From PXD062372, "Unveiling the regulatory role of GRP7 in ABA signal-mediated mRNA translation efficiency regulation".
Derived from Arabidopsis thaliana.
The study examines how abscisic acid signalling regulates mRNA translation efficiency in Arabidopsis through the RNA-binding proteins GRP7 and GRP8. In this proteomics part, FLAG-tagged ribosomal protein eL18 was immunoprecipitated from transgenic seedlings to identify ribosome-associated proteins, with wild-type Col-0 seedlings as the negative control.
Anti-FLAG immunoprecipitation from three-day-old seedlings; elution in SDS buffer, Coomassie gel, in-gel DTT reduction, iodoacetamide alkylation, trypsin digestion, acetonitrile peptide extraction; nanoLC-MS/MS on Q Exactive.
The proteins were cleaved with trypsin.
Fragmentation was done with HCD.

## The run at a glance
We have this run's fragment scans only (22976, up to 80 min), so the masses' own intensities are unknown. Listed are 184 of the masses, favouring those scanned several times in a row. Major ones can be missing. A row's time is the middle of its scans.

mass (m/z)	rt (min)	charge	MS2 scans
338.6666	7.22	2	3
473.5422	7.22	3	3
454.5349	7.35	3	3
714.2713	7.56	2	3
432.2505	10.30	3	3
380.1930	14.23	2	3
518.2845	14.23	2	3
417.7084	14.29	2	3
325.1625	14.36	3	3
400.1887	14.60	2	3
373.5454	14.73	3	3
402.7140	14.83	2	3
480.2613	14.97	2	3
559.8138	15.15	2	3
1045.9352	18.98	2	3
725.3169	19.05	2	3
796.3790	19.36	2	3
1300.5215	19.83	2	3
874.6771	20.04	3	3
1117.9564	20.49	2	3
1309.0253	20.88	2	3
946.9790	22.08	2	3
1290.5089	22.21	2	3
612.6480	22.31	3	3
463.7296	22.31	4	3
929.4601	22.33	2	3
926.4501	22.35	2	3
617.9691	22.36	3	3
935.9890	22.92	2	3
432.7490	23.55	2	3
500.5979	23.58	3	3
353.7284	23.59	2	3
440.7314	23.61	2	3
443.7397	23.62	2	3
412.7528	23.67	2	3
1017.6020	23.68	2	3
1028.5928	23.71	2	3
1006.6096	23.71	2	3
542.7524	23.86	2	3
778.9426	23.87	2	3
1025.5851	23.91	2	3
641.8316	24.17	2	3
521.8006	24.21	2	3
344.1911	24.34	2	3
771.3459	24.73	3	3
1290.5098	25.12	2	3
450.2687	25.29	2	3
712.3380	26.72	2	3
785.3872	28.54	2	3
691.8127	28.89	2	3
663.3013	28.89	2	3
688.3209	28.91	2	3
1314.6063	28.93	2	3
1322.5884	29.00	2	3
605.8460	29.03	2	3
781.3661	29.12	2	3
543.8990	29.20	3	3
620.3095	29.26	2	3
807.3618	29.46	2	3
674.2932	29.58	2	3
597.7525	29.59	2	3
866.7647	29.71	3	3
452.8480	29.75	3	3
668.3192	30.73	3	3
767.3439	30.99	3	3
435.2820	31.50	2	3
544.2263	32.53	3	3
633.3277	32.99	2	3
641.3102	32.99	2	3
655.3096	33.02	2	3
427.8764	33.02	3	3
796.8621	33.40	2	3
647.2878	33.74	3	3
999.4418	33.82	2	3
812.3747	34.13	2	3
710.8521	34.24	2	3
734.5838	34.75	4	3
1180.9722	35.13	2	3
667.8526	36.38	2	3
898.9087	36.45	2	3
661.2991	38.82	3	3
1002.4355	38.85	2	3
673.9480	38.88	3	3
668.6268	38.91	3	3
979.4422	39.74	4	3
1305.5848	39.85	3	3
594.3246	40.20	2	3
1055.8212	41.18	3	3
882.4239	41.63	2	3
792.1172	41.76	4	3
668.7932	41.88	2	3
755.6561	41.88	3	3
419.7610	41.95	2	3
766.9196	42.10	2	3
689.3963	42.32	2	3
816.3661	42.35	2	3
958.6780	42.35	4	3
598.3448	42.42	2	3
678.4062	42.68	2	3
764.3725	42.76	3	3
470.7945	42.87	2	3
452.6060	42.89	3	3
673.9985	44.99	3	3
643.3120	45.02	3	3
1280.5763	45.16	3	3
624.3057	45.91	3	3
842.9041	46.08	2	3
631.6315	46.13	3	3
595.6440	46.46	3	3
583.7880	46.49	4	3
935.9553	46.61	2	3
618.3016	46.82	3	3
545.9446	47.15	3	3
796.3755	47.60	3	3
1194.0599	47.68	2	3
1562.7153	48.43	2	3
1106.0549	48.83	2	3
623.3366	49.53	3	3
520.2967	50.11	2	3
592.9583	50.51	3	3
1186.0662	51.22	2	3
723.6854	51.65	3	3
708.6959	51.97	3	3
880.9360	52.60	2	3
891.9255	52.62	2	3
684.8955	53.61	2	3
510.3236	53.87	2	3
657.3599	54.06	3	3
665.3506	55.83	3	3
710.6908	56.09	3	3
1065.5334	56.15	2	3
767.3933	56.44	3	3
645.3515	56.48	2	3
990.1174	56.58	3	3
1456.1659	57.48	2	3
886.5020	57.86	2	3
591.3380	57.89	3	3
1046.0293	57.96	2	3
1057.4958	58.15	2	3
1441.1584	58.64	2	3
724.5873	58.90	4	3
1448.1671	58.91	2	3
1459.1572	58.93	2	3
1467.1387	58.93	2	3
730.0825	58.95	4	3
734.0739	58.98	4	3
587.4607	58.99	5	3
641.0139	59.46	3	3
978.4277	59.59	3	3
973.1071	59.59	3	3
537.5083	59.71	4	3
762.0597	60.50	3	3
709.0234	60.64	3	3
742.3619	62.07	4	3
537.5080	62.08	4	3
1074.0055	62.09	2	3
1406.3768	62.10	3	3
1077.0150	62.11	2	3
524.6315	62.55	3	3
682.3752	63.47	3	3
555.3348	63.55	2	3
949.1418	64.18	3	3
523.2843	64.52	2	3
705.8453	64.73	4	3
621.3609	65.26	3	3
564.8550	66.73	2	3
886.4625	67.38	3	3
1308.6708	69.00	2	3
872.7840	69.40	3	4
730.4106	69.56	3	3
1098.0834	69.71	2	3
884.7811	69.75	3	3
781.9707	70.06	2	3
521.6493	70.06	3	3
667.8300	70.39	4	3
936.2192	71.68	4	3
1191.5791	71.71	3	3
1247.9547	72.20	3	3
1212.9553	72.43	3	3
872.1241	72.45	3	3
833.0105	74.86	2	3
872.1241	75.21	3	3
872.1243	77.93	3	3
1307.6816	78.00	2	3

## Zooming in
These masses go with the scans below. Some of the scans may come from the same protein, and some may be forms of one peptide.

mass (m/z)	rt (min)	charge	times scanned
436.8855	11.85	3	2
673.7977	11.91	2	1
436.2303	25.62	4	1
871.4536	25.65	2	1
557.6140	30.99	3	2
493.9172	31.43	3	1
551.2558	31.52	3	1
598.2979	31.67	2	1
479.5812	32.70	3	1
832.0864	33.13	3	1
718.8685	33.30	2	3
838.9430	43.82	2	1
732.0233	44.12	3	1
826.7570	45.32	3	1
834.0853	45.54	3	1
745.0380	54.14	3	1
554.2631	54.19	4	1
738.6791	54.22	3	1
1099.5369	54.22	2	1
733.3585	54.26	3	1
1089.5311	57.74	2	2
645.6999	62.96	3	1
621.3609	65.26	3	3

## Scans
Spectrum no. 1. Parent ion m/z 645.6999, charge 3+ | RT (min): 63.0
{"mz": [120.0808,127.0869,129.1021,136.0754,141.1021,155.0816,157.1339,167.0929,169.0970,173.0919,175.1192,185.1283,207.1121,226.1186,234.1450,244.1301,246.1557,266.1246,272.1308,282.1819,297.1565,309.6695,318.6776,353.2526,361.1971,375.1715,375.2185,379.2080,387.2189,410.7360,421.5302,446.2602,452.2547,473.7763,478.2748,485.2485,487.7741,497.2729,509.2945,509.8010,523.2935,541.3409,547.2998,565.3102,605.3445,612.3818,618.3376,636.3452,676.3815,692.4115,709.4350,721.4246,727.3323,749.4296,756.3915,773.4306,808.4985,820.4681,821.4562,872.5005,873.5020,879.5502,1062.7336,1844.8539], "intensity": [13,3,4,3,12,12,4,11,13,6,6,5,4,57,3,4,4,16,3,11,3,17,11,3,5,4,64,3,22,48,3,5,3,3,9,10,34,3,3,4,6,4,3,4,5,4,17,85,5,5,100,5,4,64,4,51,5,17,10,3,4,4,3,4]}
Candidate peptides:
1. [Carbamidomethyl]-HAIVSAIAATAVPALVM[Oxidation]AR (55%)
2. H[Carbamidomethyl]AIVSAIAATAVPALVM[Oxidation]AR (15%)
Ions assigned (top candidate):
  141.1021 int. PA-28
  155.0816 int. AT-18
  157.1339 int. AI-28
  167.0929 a1
  169.0970 int. PA
  173.0919 int. AT
  175.1192 y1
  185.1283 int. AI
  226.1186 int. AAT-18
  244.1301 int. AAT
  246.1557 y2
  266.1246 b2
  282.1819 int. PAL
  309.6695 b6-18^2
  318.6776 b6^2
  361.1971 b3-18
  375.2185 b7^2
  379.2080 b3
  387.2189 y7^2
  410.7360 b8^2
  446.2602 b9^2
  478.2748 b4
  487.7741 b10-18^2
  523.2935 b11-18^2
  541.3409 y5-64
  547.2998 b5-18
  565.3102 b5
  605.3445 y5
  612.3818 y6-64
  618.3376 b6-18
  636.3452 b6
  676.3815 y6
  709.4350 y7-64
  749.4296 b7
  773.4306 y7
  808.4985 y8-64
  820.4681 b8
  872.5005 y8
  873.5020 b9-18

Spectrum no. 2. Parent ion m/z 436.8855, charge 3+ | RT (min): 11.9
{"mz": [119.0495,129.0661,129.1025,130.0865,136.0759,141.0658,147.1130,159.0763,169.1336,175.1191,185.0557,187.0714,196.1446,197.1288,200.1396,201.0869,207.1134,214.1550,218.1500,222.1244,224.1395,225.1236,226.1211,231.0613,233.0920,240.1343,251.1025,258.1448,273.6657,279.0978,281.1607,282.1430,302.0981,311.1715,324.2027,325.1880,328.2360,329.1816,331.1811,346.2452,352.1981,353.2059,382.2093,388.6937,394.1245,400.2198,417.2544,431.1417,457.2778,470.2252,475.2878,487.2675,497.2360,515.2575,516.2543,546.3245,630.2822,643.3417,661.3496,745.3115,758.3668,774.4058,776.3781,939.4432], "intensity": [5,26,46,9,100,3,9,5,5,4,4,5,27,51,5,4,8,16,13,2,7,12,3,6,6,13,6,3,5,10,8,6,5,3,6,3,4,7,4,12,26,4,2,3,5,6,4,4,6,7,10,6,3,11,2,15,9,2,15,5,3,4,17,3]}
Candidate peptides:
1. QIGAYDDAEKAK (99%)
Ions assigned:
  129.0661 int. GA
  129.1025 y1-18
  130.0865 y1-17
  136.0759 Imm-Y
  147.1130 y1
  159.0763 int. DA-28
  187.0714 int. DA
  200.1396 y2-18
  201.0869 int. AE
  214.1550 a2
  218.1500 y2
  224.1395 b2-18
  225.1236 b2-17
  231.0613 int. DD
  240.1343 int. EK-18
  251.1025 int. YD-28
  258.1448 int. EK
  273.6657 y5^2
  279.0978 int. YD
  281.1607 b3-18
  282.1430 b3-17
  302.0981 int. DDA
  311.1715 int. AEK-18
  328.2360 y3-18
  329.1816 int. AEK
  331.1811 y6^2
  346.2452 y3
  352.1981 b4-18
  388.6937 y7^2
  394.1245 int. YDD
  400.2198 int. AEKA
  431.1417 int. DDAE
  457.2778 y4-18
  470.2252 y8^2
  475.2878 y4
  515.2575 b5-18
  546.3245 y5
  630.2822 b6-18
  643.3417 y6-18
  661.3496 y6
  745.3115 b7-18
  758.3668 y7-18
  776.3781 y7
  939.4432 y8

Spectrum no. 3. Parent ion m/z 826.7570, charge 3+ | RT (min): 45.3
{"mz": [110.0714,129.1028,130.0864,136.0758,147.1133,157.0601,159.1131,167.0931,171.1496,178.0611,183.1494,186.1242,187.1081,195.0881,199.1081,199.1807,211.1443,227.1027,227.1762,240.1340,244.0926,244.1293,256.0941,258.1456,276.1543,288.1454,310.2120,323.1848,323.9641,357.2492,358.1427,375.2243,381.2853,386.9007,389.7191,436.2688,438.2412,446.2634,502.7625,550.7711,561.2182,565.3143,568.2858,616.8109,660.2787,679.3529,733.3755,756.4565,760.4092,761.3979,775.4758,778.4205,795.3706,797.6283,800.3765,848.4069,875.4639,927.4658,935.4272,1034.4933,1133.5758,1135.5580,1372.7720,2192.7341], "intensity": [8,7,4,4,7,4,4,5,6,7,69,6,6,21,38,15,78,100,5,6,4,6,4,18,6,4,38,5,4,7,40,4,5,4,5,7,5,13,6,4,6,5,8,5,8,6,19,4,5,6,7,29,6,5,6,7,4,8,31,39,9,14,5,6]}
Candidate peptides:
1. GHKIENVPEMPLVVSDSAEAVEK (99%)
Ions assigned:
  110.0714 Imm-H
  129.1028 y1-18
  130.0864 y1-17
  147.1133 y1
  167.0931 a2
  195.0881 b2
  258.1456 y2-18
  276.1543 y2
  310.2120 int. PLV
  323.1848 b3
  358.1427 int. PEM
  375.2243 y3
  389.7191 b7^2
  436.2688 b4
  438.2412 b8^2
  446.2634 y4
  502.7625 b9^2
  565.3143 b5
  568.2858 b10^2
  616.8109 b11^2
  679.3529 b6
  733.3755 y7
  760.4092 b7-18
  761.3979 b7-17
  778.4205 b7
  848.4069 y8
  875.4639 b8
  935.4272 y9
  1034.4933 y10
  1133.5758 y11
  1135.5580 b10

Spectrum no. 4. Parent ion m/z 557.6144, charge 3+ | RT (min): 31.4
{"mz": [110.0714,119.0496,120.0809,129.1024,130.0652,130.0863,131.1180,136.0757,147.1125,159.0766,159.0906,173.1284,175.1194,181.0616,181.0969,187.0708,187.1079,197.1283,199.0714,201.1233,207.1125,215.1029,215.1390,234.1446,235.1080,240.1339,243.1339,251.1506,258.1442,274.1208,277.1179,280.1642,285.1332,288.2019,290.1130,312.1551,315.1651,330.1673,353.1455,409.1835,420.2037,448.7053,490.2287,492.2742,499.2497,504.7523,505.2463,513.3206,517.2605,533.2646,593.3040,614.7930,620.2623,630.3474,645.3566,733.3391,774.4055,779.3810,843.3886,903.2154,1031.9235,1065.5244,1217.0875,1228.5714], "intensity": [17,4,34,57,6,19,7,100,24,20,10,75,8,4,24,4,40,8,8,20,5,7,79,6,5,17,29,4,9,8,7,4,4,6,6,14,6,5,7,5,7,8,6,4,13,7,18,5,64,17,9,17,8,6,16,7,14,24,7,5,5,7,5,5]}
Candidate peptides:
1. LESIYGSFEKPSE[Carbamidomethyl]K (75%)
Ions assigned:
  120.0809 Imm-F
  129.1024 y1-18
  130.0863 y1-17
  136.0757 Imm-Y
  147.1125 y1
  173.1284 int. SI-28
  201.1233 int. SI
  207.1125 int. SF-28
  215.1390 a2
  235.1080 int. SF
  240.1339 int. EK-18
  243.1339 b2
  258.1442 int. EK
  277.1179 int. FE
  312.1551 b3-18
  315.1651 y2-18
  330.1673 b3
  420.2037 y3
  499.2497 y4-18
  504.7523 y8^2
  517.2605 y4
  533.2646 y9^2
  614.7930 y10^2
  645.3566 y5
  774.4055 y6
  779.3810 y13^2
  1065.5244 y9
  1228.5714 y10

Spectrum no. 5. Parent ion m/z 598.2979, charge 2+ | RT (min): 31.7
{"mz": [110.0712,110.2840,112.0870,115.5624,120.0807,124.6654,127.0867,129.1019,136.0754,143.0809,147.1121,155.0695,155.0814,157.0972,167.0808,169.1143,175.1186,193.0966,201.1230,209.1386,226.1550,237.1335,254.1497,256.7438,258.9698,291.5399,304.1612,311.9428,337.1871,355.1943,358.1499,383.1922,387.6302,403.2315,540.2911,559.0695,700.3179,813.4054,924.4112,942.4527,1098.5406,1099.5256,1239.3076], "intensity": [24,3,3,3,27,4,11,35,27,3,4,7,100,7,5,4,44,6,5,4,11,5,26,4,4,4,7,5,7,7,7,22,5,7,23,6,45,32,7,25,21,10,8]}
Candidate peptides:
1. PGVELC[Carbamidomethyl]HVER (99%)
Ions assigned:
  110.0712 Imm-H
  112.0870 Imm-R-17
  127.0867 a2
  129.1019 int. GV-28
  155.0814 b2
  157.0972 int. GV
  175.1186 y1
  209.1386 int. HV-28
  226.1550 a3
  237.1335 int. HV
  254.1497 b3
  304.1612 y2
  355.1943 a4
  383.1922 b4
  403.2315 y3
  540.2911 y4
  700.3179 y5
  813.4054 y6
  942.4527 y7
  1098.5406 y9

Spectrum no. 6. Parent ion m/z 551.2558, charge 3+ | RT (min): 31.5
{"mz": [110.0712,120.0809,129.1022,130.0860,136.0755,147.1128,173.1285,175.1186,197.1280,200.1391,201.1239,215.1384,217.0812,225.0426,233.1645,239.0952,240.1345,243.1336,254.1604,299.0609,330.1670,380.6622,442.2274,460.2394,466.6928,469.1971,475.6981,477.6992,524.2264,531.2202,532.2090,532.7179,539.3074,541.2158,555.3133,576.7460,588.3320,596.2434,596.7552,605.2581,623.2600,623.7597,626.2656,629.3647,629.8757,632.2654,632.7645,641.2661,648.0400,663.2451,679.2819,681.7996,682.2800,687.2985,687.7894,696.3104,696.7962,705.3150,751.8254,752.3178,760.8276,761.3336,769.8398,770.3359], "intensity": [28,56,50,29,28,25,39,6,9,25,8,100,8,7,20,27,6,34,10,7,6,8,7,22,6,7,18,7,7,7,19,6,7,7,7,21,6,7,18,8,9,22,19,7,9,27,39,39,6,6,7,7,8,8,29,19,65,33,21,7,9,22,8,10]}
Candidate peptides:
1. LESIYGSFEKPSEK with a calcium ion in place of two protons (+37.947 Da); the site is not settled (90%)
Ions assigned:
  120.0809 Imm-F
  129.1022 y1-18
  130.0860 y1-17
  136.0755 Imm-Y
  147.1128 y1
  173.1285 int. SI-28
  201.1239 int. SI
  215.1384 a2
  217.0812 int. ES
  243.1336 b2
  330.1670 b3
  442.2274 y4-18
  460.2394 y4
  588.3320 y5
  596.7552 b10^2
  605.2581 y10^2
  696.3104 y12-18^2
  696.7962 y12-17^2
  705.3150 y12^2
  760.8276 y13-18^2
  769.8398 y13^2
  770.3359 y13^2 iso1

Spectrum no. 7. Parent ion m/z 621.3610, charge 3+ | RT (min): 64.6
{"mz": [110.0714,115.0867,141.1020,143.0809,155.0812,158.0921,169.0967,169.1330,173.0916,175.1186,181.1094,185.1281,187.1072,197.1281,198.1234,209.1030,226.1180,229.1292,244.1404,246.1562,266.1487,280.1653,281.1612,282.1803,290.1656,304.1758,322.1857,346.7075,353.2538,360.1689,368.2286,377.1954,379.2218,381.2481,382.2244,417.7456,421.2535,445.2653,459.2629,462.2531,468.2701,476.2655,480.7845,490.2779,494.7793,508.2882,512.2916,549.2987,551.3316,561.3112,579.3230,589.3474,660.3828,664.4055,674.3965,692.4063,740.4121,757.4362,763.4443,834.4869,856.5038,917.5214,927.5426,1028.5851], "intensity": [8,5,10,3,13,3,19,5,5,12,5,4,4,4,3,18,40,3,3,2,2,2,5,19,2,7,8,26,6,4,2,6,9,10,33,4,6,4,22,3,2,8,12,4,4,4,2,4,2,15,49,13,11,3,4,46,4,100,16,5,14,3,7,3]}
Candidate peptides:
1. HAIVSAIAATAVPALVMAR (99%)
Ions assigned:
  110.0714 Imm-H
  115.0867 int. AA-28
  141.1020 int. PA-28
  143.0809 int. AA
  155.0812 int. AT-18
  158.0921 y1-17
  169.0967 int. PA
  169.1330 int. VP-28
  173.0916 int. AT
  175.1186 y1
  181.1094 a2
  185.1281 int. AI
  187.1072 int. VS
  197.1281 int. VP
  209.1030 b2
  229.1292 y2-17
  246.1562 y2
  281.1612 b6-18^2
  282.1803 int. PAL
  290.1656 b6^2
  304.1758 b3-18
  322.1857 b3
  346.7075 b7^2
  360.1689 y3-17
  377.1954 y3
  379.2218 y7^2
  381.2481 int. VPAL
  382.2244 b8^2
  417.7456 b9^2
  421.2535 b4
  459.2629 b10-18^2
  468.2701 b10^2
  476.2655 y4
  490.2779 b5-18
  494.7793 b11-18^2
  508.2882 b5
  512.2916 int. PALVM
  551.3316 a6
  561.3112 b6-18
  579.3230 b6
  589.3474 y5
  660.3828 y6
  674.3965 b7-18
  692.4063 b7
  740.4121 y7-17
  757.4362 y7
  763.4443 b8
  834.4869 b9
  856.5038 y8
  917.5214 b10-18
  927.5426 y9
  1028.5851 y10

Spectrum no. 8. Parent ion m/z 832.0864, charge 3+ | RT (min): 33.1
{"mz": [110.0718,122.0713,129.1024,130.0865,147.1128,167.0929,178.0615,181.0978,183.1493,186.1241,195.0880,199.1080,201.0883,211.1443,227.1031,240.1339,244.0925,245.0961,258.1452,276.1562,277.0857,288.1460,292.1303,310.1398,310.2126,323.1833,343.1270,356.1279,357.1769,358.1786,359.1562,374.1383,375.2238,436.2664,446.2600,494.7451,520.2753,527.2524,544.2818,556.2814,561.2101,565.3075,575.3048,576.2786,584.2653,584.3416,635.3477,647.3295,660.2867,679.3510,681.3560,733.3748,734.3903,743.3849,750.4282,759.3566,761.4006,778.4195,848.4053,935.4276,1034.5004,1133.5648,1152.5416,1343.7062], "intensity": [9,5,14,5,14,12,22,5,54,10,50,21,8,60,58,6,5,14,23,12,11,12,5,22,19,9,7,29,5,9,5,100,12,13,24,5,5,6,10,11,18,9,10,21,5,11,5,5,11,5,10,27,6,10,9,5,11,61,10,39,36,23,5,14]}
Compared with scan 3, this peptide measures about 15.99 Da heavier. Recurring here: scan 3's y2, y3, y4, y7, y8, y9, y10 and y11. Moved by the same mass, divided by the ion's charge: scan 3's b10^2 to 576.2786.
Candidate peptides:
1. GHKIENVPEM[Oxidation]PLVVSDSAEAVEK (99%)
Ions assigned:
  110.0718 Imm-H
  129.1024 y1-18
  130.0865 y1-17
  147.1128 y1
  167.0929 a2
  183.1493 int. PL-28
  195.0880 b2
  199.1080 int. PE-28
  201.0883 int. AE
  211.1443 int. PL
  227.1031 int. PE
  244.0925 int. EN
  245.0961 int. M[Oxidation]P
  258.1452 y2-18
  276.1562 y2
  277.0857 int. EM[Oxidation]
  310.2126 int. PLV
  323.1833 b3
  356.1279 int. PEM[Oxidation]-18
  357.1769 int. IEN
  358.1786 int. M[Oxidation]PL
  359.1562 int. SAEA
  374.1383 int. PEM[Oxidation]
  375.2238 y3
  436.2664 b4
  446.2600 y4
  565.3075 b5
  575.3048 y5
  576.2786 b10^2
  679.3510 b6
  681.3560 b12^2
  733.3748 y7
  750.4282 a7
  761.4006 b7-17
  778.4195 b7
  848.4053 y8
  935.4276 y9
  1034.5004 y10
  1133.5648 y11
  1343.7062 y13

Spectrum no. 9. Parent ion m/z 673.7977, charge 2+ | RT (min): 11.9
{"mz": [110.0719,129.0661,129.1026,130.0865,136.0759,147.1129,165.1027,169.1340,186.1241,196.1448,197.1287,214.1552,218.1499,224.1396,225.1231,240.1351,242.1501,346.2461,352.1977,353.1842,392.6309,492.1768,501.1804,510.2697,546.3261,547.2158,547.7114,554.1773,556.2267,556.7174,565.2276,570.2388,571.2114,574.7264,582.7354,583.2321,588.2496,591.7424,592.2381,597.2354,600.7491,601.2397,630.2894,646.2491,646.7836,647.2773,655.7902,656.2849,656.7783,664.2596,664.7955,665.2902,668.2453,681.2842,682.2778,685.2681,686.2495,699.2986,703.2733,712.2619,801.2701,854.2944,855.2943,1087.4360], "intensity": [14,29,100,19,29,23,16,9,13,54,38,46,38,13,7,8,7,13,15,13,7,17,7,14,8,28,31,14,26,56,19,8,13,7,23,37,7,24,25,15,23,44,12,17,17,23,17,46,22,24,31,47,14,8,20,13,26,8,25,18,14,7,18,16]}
Relative to scan 2, the neutral mass is about 37.95 Da heavier. Shared peaks include that scan's y1, y2, y3 and y5.
Candidate peptides:
1. QIGAYDDAEKAK and a calcium ion in place of two protons (+37.947 Da), position not fixed by the fragments (90%)
Ions assigned:
  129.0661 int. GA
  129.1026 y1-18
  130.0865 y1-17
  136.0759 Imm-Y
  147.1129 y1
  214.1552 a2
  218.1499 y2
  224.1396 b2-18
  225.1231 b2-17
  242.1501 b2
  346.2461 y3
  352.1977 b4-18
  353.1842 b4-17
  546.3261 y5
  556.2267 b10-18^2
  556.7174 b10-17^2
  565.2276 b10^2
  591.7424 b11-18^2
  592.2381 b11-17^2
  600.7491 b11^2
  664.7955 precursor-18^2
  665.2902 precursor-17^2
  686.2495 b6
  801.2701 b7
  854.2944 b8-18
  855.2943 b8-17
  1087.4360 y10-18

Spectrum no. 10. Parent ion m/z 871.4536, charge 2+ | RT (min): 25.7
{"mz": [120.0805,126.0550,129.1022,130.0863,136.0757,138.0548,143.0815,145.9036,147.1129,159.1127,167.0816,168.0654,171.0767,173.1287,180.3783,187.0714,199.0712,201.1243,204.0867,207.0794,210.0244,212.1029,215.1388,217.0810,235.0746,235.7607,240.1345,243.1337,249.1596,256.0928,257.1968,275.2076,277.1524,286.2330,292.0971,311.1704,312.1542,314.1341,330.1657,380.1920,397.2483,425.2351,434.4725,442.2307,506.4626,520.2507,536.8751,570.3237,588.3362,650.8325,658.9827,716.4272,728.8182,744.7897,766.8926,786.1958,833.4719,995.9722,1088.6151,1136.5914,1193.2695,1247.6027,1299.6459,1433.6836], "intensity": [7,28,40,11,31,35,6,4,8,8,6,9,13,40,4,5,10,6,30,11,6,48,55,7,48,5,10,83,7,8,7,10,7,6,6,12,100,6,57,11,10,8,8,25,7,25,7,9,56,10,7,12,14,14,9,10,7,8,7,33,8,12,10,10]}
Compared with scan 6, the neutral mass is about 90.15 Da heavier. Shared peaks include that scan's b2, b3 and y1.
Candidate peptides:
1. LESIYGSFEKPSEKK (99%)
Ions assigned:
  120.0805 Imm-F
  129.1022 y1-18
  130.0863 y1-17
  136.0757 Imm-Y
  147.1129 y1
  173.1287 int. SI-28
  199.0712 int. ES-18
  201.1243 int. SI
  215.1388 a2
  217.0810 int. ES
  243.1337 b2
  249.1596 int. IY-28
  257.1968 y2-18
  275.2076 y2
  277.1524 int. IY
  312.1542 b3-18
  314.1341 int. PSE
  330.1657 b3
  425.2351 b4-18
  442.2307 int. EKPS
  570.3237 y5-18
  588.3362 y5
  716.4272 y6
  1136.5914 y10
  1299.6459 y11

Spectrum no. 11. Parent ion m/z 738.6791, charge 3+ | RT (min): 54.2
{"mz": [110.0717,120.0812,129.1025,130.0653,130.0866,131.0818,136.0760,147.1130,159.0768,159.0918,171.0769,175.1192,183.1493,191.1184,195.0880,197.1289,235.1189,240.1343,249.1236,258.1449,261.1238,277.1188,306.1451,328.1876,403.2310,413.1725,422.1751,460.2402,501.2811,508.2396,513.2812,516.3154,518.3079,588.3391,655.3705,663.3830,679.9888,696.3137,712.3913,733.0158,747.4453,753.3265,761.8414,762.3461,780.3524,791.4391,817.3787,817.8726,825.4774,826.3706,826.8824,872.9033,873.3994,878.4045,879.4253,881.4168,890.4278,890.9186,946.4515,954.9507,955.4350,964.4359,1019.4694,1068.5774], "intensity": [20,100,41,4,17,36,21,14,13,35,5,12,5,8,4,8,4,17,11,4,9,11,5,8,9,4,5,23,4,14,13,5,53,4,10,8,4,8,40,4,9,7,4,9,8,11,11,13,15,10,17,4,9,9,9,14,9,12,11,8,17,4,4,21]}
Candidate peptides:
1. SAFEKLESIYGSFEKPSEK + a calcium ion in place of two protons (+37.947 Da) (site open) (40%)
Ions assigned:
  120.0812 Imm-F
  129.1025 y1-18
  130.0866 y1-17
  131.0818 a2
  136.0760 Imm-Y
  147.1130 y1
  159.0768 b2
  258.1449 y2-18
  306.1451 b3
  413.1725 b7-18^2
  460.2402 y4
  588.3391 y5
  817.3787 y14-18^2
  817.8726 y14-17^2
  881.4168 y15-18^2
  890.4278 y15^2
  954.9507 y16^2
  1019.4694 y17-18^2

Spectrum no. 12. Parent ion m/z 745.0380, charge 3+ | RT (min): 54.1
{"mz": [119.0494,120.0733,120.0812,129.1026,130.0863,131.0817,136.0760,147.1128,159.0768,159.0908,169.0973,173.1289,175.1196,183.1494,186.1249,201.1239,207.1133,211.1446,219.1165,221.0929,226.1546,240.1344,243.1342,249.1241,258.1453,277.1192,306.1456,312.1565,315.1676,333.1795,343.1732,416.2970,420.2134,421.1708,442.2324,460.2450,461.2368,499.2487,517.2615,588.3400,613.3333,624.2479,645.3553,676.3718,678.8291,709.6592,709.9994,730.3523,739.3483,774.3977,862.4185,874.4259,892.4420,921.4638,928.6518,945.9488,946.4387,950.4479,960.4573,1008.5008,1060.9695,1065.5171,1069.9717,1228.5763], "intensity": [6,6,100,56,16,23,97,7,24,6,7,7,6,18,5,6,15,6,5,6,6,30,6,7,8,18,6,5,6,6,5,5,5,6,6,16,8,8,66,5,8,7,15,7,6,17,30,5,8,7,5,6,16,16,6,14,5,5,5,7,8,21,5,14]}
Candidate peptides:
1. SAFEKLESIYGSFEKPSE[Carbamidomethyl]K (90%)
Ions assigned:
  120.0812 Imm-F
  129.1026 y1-18
  130.0863 y1-17
  131.0817 a2
  136.0760 Imm-Y
  147.1128 y1
  159.0768 b2
  173.1289 int. SI-28
  201.1239 int. SI
  221.0929 int. YG
  226.1546 int. KP
  240.1344 int. EK-18
  243.1342 int. LE
  249.1241 int. FE-28
  258.1453 int. EK
  277.1192 int. FE
  306.1456 b3
  315.1676 y2-18
  333.1795 y2
  420.2134 y3
  421.1708 int. GSFE
  442.2324 int. EKPS
  461.2368 y7^2
  499.2487 y4-18
  517.2615 y4
  645.3553 y5
  676.3718 b6
  730.3523 b13^2
  774.3977 y6
  874.4259 b8-18
  892.4420 b8
  921.4638 y7
  1008.5008 y8
  1065.5171 y9
  1228.5763 y10

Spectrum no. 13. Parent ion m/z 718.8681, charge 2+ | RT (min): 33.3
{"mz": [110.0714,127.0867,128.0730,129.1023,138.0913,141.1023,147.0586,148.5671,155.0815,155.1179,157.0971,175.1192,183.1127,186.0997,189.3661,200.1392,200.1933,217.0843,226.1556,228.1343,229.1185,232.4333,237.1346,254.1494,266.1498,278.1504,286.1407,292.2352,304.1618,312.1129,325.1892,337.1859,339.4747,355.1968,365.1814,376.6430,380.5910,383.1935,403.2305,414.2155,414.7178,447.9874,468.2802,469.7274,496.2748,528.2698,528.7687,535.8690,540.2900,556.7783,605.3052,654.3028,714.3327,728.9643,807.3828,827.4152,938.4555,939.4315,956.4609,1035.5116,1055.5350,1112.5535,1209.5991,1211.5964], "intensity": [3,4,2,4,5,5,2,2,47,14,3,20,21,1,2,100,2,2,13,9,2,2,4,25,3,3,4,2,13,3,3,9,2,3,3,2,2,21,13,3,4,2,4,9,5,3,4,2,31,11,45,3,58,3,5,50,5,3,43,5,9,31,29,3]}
Against scan 5, this peptide measures about 241.14 Da heavier. The peaks in common include scan 5's y1, y2, y3 and y4.
Candidate peptides:
1. NLPGVELC[Propionamide]HVER (90%)
Ions assigned:
  110.0714 Imm-H
  127.0867 int. PG-28
  129.1023 int. GV-28
  155.0815 int. PG
  157.0971 int. GV
  175.1192 y1
  200.1392 a2
  228.1343 b2
  229.1185 int. VE
  237.1346 int. HV
  254.1494 int. PGV
  286.1407 int. GVE
  304.1618 y2
  312.1129 int. C[Propionamide]H
  325.1892 b3
  365.1814 b4-17
  383.1935 int. PGVE
  403.2305 y3
  414.2155 y6^2
  469.7274 y7-18^2
  496.2748 int. PGVEL
  528.2698 y8^2
  540.2900 y4
  556.7783 y9^2
  605.3052 y10^2
  714.3327 y5
  827.4152 y6
  938.4555 y7-18
  939.4315 y7-17
  956.4609 y7
  1055.5350 y8
  1112.5535 y9
  1209.5991 y10

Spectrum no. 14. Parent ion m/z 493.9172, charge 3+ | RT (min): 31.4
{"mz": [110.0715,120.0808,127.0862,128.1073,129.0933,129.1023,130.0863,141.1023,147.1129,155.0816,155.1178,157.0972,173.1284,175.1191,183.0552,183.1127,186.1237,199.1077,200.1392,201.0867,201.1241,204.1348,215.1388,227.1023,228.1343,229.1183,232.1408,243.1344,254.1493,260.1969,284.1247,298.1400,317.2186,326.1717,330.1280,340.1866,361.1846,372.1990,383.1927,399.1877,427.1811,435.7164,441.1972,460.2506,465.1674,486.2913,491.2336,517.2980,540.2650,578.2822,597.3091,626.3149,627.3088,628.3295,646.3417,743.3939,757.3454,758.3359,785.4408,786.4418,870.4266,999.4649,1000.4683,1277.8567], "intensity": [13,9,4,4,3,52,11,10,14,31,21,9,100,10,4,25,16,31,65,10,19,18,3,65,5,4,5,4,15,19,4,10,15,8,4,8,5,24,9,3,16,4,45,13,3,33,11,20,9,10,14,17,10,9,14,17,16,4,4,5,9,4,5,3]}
Against scan 13, the neutral mass is about 43.01 Da heavier. The peaks in common include that scan's b2 and y1. Moved by the same mass, divided by the ion's charge: that scan's y5 to 757.3454, y6 to 870.4266, y6^2 to 435.7164, y7 to 999.4649, y9^2 to 578.2822.
Candidate peptides:
1. NLPGVELC[Carbamidomethyl]HVE[Carbamidomethyl]R (75%)
Ions assigned:
  110.0715 Imm-H
  175.1191 y1
  200.1392 a2
  228.1343 b2
  361.1846 y2
  435.7164 y6^2
  460.2506 y3
  491.2336 y7-18^2
  578.2822 y9^2
  597.3091 y4
  757.3454 y5
  870.4266 y6
  999.4649 y7

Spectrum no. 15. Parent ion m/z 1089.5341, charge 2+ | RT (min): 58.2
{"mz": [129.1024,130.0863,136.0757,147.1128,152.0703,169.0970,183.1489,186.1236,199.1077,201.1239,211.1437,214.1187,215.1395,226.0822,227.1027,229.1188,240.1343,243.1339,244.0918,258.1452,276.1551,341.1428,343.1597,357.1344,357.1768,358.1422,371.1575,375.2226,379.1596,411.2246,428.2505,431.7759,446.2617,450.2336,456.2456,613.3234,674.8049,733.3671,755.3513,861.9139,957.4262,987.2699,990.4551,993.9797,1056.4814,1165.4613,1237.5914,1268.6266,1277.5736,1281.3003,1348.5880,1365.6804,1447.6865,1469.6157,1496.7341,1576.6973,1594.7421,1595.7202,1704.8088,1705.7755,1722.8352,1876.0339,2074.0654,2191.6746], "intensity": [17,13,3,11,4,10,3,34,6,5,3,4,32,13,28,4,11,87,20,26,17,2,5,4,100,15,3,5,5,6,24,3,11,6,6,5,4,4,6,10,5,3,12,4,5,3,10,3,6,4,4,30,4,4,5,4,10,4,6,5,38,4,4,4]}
Against scan 3, this peptide measures about 300.20 Da lighter. Recurring here: that scan's y1, y2, y3 and y4.
Candidate peptides:
1. IENVPEMPLVVSDSAEAVEK, carrying a sodium ion in place of a proton (+21.982 Da) at an undetermined site (90%)
Ions assigned:
  129.1024 y1-18
  130.0863 y1-17
  147.1128 y1
  183.1489 int. PL-28
  186.1236 int. NV-28
  199.1077 int. PE-28
  201.1239 int. VE-28
  211.1437 int. PL
  214.1187 int. NV
  215.1395 a2
  226.0822 int. EN-18
  227.1027 int. PE
  229.1188 int. VE
  243.1339 b2
  244.0918 int. EN
  258.1452 y2-18
  276.1551 y2
  343.1597 int. ENV
  357.1768 b3
  358.1422 int. PEM
  375.2226 y3
  428.2505 y4-18
  446.2617 y4
  456.2456 b4
  755.3513 y7
  861.9139 y16^2
  957.4262 y9
  1056.4814 y10
  1268.6266 y12
  1365.6804 y13
  1496.7341 y14
  1704.8088 y16-18
  1705.7755 y16-17
  1722.8352 y16

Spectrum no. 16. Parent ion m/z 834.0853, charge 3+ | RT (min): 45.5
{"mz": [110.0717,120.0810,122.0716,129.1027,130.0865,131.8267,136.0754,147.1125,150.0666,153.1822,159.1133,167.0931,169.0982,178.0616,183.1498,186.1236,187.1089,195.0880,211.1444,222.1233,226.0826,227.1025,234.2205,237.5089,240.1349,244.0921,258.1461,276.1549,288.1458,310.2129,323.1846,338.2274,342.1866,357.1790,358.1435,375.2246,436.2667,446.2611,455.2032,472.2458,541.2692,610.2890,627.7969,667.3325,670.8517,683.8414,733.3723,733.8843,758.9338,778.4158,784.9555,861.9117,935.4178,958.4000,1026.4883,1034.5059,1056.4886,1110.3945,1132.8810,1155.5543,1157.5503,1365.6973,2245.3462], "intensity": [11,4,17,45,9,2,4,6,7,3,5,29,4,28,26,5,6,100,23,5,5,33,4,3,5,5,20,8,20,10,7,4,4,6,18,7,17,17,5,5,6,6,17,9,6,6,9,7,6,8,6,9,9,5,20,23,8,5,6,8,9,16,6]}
Relative to scan 3, this peptide measures about 21.98 Da heavier. The peaks in common include that scan's b7, y1, y2, y3, y4, y7, y9 and y10. Shifted by that mass, divided by the ion's charge: scan 3's b10 to 1157.5503, b11^2 to 627.7969.
Candidate peptides:
1. GHKIENVPEMPLVVSDSAEAVEK with a sodium ion in place of a proton (+21.982 Da); the site is not settled (90%)
Ions assigned:
  110.0717 Imm-H
  129.1027 y1-18
  130.0865 y1-17
  147.1125 y1
  159.1133 int. VS-28
  167.0931 a2
  169.0982 int. VS-18
  183.1498 int. PL-28
  187.1089 int. VS
  195.0880 b2
  211.1444 int. PL
  226.0826 int. EN-18
  244.0921 int. EN
  258.1461 y2-18
  276.1549 y2
  310.2129 int. PLV
  323.1846 b3
  342.1866 int. MPL
  357.1790 int. IEN
  375.2246 y3
  436.2667 b4
  446.2611 y4
  627.7969 b11^2
  733.3723 y7
  733.8843 b13^2
  778.4158 b7
  861.9117 y16^2
  935.4178 y9
  1026.4883 b9
  1034.5059 y10
  1157.5503 b10

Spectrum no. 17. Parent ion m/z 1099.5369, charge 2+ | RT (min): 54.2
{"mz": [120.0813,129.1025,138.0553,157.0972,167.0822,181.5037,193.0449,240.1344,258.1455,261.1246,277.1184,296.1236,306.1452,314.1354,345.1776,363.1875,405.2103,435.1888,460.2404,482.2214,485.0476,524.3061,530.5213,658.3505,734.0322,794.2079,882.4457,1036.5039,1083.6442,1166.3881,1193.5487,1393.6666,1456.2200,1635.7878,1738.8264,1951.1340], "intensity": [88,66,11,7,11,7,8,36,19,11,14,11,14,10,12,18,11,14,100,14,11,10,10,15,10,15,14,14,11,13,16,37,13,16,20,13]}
Candidate peptides:
1. SAFEKLESIYGSFEKPSEK plus a sodium ion in place of a proton (+21.982 Da), site not determined (40%)
Ions assigned:
  120.0813 Imm-F
  129.1025 y1-18
  258.1455 y2-18
  277.1184 int. FE
  296.1236 int. PSE-18
  306.1452 b3
  314.1354 int. PSE
  345.1776 y3-18
  363.1875 y3
  405.2103 int. FEK
  435.1888 b4
  460.2404 y4
  658.3505 b6-18
  882.4457 y15^2
  1193.5487 y10
  1393.6666 y12
  1635.7878 y14
  1738.8264 b15

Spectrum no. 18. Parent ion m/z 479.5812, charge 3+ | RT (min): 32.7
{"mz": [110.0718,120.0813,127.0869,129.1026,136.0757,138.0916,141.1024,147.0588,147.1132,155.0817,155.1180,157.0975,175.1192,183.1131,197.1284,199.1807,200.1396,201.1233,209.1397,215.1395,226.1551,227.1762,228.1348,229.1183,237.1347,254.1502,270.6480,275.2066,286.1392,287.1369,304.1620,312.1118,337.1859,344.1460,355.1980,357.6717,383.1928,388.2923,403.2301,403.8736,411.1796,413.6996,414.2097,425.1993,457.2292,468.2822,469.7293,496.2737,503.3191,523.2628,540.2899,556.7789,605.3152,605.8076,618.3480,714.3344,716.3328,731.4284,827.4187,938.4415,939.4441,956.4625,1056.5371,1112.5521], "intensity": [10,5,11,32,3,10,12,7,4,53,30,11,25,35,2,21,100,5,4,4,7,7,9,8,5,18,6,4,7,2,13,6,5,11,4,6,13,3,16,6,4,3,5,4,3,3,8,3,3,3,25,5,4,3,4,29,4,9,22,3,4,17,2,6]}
Same neutral mass as scan 13, in a different charge state. Shared peaks include that scan's y3, y4, y5, y6, y6^2, y7, y9 and y9^2.
Candidate peptides:
1. NLPGVELC[Propionamide]HVER (90%)
Ions assigned:
  110.0718 Imm-H
  127.0869 int. PG-28
  129.1026 int. GV-28
  155.0817 int. PG
  157.0975 int. GV
  175.1192 y1
  200.1396 a2
  201.1233 int. VE-28
  209.1397 int. HV-28
  228.1348 b2
  229.1183 int. VE
  237.1347 int. HV
  254.1502 int. PGV
  270.6480 y4^2
  286.1392 int. GVE
  287.1369 y2-17
  304.1620 y2
  312.1118 int. C[Propionamide]H
  357.6717 y5^2
  383.1928 int. PGVE
  403.2301 y3
  403.8736 y10^3
  411.1796 int. C[Propionamide]HV
  414.2097 y6^2
  425.1993 int. LC[Propionamide]H
  469.7293 y7-18^2
  496.2737 int. PGVEL
  523.2628 y4-17
  540.2899 y4
  556.7789 y9^2
  714.3344 y5
  827.4187 y6
  939.4441 y7-17
  956.4625 y7
  1112.5521 y9

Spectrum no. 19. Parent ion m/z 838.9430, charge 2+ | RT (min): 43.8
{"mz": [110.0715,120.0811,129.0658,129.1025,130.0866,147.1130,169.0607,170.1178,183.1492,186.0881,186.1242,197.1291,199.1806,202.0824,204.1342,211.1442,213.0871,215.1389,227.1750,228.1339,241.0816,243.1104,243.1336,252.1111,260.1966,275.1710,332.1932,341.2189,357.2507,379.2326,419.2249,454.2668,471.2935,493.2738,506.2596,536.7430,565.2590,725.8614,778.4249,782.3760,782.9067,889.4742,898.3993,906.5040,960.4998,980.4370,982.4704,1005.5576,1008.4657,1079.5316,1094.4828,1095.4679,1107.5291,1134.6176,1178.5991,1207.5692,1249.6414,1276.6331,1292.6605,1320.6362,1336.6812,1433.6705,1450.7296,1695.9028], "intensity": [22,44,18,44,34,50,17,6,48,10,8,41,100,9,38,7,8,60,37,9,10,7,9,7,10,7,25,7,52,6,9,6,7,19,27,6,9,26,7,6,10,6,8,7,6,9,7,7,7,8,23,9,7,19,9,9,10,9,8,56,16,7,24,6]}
Candidate peptides: unassigned

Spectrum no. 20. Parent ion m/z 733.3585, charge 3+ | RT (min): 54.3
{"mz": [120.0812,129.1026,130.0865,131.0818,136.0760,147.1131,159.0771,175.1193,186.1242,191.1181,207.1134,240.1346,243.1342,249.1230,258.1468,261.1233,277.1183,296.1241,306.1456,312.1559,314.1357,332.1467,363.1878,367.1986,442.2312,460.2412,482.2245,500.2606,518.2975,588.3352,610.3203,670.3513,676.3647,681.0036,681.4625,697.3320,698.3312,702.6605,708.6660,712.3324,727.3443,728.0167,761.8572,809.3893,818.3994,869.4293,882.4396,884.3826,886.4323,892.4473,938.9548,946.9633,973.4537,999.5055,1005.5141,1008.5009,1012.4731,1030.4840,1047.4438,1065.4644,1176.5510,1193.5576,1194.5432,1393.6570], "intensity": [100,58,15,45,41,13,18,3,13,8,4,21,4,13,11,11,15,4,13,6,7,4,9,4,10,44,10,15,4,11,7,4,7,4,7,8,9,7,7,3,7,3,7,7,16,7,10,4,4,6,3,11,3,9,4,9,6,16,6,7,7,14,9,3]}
Compared with scan 12, this peptide measures about 35.04 Da lighter. The peaks in common include that scan's b2, b3, b6, b8 and y1. Moved by the same mass: that scan's y7 to 886.4323, y8 to 973.4537, y9 to 1030.4840, y10 to 1193.5576.
Candidate peptides:
1. SAFEKLESIYGSFEKPSEK, carrying a sodium ion in place of a proton (+21.982 Da) at an undetermined site (90%)
Ions assigned:
  120.0812 Imm-F
  129.1026 y1-18
  130.0865 y1-17
  131.0818 a2
  136.0760 Imm-Y
  147.1131 y1
  159.0771 b2
  243.1342 int. LE
  249.1230 int. FE-28
  258.1468 y2-18
  277.1183 int. FE
  296.1241 int. PSE-18
  306.1456 b3
  314.1357 int. PSE
  363.1878 y3
  442.2312 y4-18
  460.2412 y4
  518.2975 int. FEKL
  588.3352 y5
  676.3647 b6
  697.3320 y12^2
  727.3443 precursor-18^3
  761.8572 y13^2
  809.3893 y14-18^2
  818.3994 y14^2
  882.4396 y15^2
  886.4323 y7
  892.4473 b8
  946.9633 y16^2
  973.4537 y8
  1005.5141 b9
  1012.4731 y9-18
  1030.4840 y9
  1193.5576 y10
  1393.6570 y12

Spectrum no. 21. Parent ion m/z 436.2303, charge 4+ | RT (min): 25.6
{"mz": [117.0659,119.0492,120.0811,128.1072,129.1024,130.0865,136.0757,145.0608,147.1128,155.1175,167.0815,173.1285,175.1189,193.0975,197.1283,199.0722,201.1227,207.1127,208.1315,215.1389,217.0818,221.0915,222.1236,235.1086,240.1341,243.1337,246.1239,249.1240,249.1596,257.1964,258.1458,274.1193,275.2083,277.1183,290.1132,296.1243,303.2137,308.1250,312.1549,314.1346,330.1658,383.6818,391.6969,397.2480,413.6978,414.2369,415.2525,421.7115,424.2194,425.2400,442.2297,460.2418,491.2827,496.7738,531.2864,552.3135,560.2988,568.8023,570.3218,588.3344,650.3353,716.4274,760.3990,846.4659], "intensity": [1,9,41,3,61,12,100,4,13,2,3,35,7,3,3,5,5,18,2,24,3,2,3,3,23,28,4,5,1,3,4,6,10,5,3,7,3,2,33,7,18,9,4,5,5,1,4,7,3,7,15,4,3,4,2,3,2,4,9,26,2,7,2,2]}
Same neutral mass as scan 10, in a different charge state and at about the same time. The peaks in common include scan 10's b2, b3, y1, y2, y5 and y6.
Candidate peptides:
1. LESIYGSFEKPSEKK (99%)
Ions assigned:
  117.0659 int. GS-28
  120.0811 Imm-F
  129.1024 y1-18
  130.0865 y1-17
  136.0757 Imm-Y
  145.0608 int. GS
  147.1128 y1
  173.1285 int. SI-28
  193.0975 int. YG-28
  199.0722 int. ES-18
  201.1227 int. SI
  207.1127 int. SF-28
  215.1389 a2
  217.0818 int. ES
  221.0915 int. YG
  235.1086 int. SF
  240.1341 int. EK-18
  243.1337 b2
  249.1240 int. FE-28
  257.1964 y2-18
  258.1458 int. EK
  275.2083 y2
  277.1183 int. FE
  290.1132 int. YGS-18
  296.1243 int. PSE-18
  308.1250 int. YGS
  312.1549 b3-18
  314.1346 int. PSE
  330.1658 b3
  414.2369 y7-18^2
  425.2400 b4-18
  442.2297 int. EKPS
  491.2827 y4
  496.7738 y8^2
  531.2864 y9-18^2
  568.8023 y10^2
  570.3218 y5-18
  588.3344 y5
  650.3353 y11^2
  716.4274 y6

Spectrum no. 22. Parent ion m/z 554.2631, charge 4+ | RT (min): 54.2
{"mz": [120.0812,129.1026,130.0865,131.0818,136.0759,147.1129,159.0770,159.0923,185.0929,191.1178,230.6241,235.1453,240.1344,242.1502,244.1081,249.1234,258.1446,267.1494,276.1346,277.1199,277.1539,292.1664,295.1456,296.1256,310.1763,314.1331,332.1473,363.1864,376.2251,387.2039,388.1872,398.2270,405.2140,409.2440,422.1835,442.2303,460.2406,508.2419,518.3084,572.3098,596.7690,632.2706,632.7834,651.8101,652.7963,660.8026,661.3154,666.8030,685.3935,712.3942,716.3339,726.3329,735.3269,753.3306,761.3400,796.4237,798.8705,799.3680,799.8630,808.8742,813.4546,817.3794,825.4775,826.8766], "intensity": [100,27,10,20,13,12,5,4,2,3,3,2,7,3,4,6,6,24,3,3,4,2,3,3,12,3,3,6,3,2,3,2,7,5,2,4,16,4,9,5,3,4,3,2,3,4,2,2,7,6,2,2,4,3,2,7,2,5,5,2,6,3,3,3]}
Candidate peptides:
1. SAFEKLESIYGSFEKPSEK and a calcium ion in place of two protons (+37.947 Da), position not fixed by the fragments (40%)
Ions assigned:
  120.0812 Imm-F
  129.1026 y1-18
  130.0865 y1-17
  131.0818 a2
  136.0759 Imm-Y
  147.1129 y1
  159.0770 b2
  185.0929 int. PS
  230.6241 y4^2
  249.1234 int. FE-28
  258.1446 y2-18
  277.1199 int. FE
  277.1539 int. IY
  296.1256 int. PSE-18
  314.1331 int. PSE
  363.1864 y3
  387.2039 int. FEK-18
  405.2140 int. FEK
  422.1835 b7^2
  442.2303 y4-18
  460.2406 y4
  666.8030 b12-18^2
  817.3794 y14-18^2

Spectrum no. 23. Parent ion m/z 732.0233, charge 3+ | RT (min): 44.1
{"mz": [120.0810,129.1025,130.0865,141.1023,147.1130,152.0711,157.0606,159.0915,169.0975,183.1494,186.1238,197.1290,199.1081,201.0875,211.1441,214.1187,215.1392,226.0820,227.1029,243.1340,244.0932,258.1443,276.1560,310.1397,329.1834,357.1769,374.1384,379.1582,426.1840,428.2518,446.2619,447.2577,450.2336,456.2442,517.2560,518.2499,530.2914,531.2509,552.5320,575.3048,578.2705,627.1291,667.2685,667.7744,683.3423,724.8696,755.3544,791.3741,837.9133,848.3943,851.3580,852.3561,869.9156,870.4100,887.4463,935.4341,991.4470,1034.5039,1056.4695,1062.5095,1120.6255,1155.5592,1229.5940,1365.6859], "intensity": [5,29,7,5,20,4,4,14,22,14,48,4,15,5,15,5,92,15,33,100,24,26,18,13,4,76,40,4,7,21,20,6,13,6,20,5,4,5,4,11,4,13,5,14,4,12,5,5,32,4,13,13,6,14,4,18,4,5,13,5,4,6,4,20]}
Candidate peptides: no reliable match

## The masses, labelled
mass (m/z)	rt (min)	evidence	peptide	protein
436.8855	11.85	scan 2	QIGAYDDAEKAK	RPL4D (or a close relative)
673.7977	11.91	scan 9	QIGAYDDAEKAK and a calcium ion in place of two protons (+37.947 Da), position not fixed by the fragments	RPL4D (or a close relative)
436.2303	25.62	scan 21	LESIYGSFEKPSEKK	RPL4D (or a close relative)
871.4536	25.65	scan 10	LESIYGSFEKPSEKK	RPL4D (or a close relative)
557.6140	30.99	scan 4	LESIYGSFEKPSE[Carbamidomethyl]K (uncertain)	RPL4D (or a close relative), if the peptide is right
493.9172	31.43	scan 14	NLPGVELC[Carbamidomethyl]HVE[Carbamidomethyl]R (uncertain)	RPL4D (or a close relative), if the peptide is right
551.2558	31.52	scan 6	LESIYGSFEKPSEK and a calcium ion in place of two protons (+37.947 Da), position not fixed by the fragments	RPL4D (or a close relative)
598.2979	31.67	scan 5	PGVELC[Carbamidomethyl]HVER	RPL4D (or a close relative)
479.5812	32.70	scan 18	NLPGVELC[Propionamide]HVER	RPL4D (or a close relative)
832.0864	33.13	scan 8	GHKIENVPEM[Oxidation]PLVVSDSAEAVEK	RPL4D (or a close relative)
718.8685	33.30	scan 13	NLPGVELC[Propionamide]HVER	RPL4D (or a close relative)
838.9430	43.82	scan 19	no label	-
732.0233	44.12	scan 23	no label	-
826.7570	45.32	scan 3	GHKIENVPEMPLVVSDSAEAVEK	RPL4D (or a close relative)
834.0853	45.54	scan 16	GHKIENVPEMPLVVSDSAEAVEK + a sodium ion in place of a proton (+21.982 Da) (site open)	RPL4D (or a close relative)
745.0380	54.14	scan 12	SAFEKLESIYGSFEKPSE[Carbamidomethyl]K	RPL4D (or a close relative)
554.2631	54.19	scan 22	SAFEKLESIYGSFEKPSEK with a calcium ion in place of two protons (+37.947 Da); the site is not settled (only a guess)	RPL4D (or a close relative), if the peptide is right
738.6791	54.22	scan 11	SAFEKLESIYGSFEKPSEK plus a calcium ion in place of two protons (+37.947 Da), site not determined (only a guess)	RPL4D (or a close relative), if the peptide is right
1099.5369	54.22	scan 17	SAFEKLESIYGSFEKPSEK + a sodium ion in place of a proton (+21.982 Da) (site open) (only a guess)	RPL4D (or a close relative), if the peptide is right
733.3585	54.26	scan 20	SAFEKLESIYGSFEKPSEK with a sodium ion in place of a proton (+21.982 Da); the site is not settled	RPL4D (or a close relative)
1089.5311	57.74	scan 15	IENVPEMPLVVSDSAEAVEK, carrying a sodium ion in place of a proton (+21.982 Da) at an undetermined site	RPL4D (or a close relative)
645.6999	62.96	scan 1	[Carbamidomethyl]-HAIVSAIAATAVPALVM[Oxidation]AR (uncertain)	RPL4D (or a close relative), if the peptide is right
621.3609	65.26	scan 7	HAIVSAIAATAVPALVMAR	RPL4D (or a close relative)

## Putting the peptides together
- Scans 2, 3, 5, 6, 7, 8, 9, 10, 12, 13, 15, 16, 18, 20 and 21: 9 peptides of Large ribosomal subunit protein uL4y (RPL4D, P49691). These scans cover residues 128-169, 179-190, 230-241 and 262-281 of its 407 residues. Each could also come from a close relative. Scans 1, 4, 11, 14, 17 and 22 may belong here too.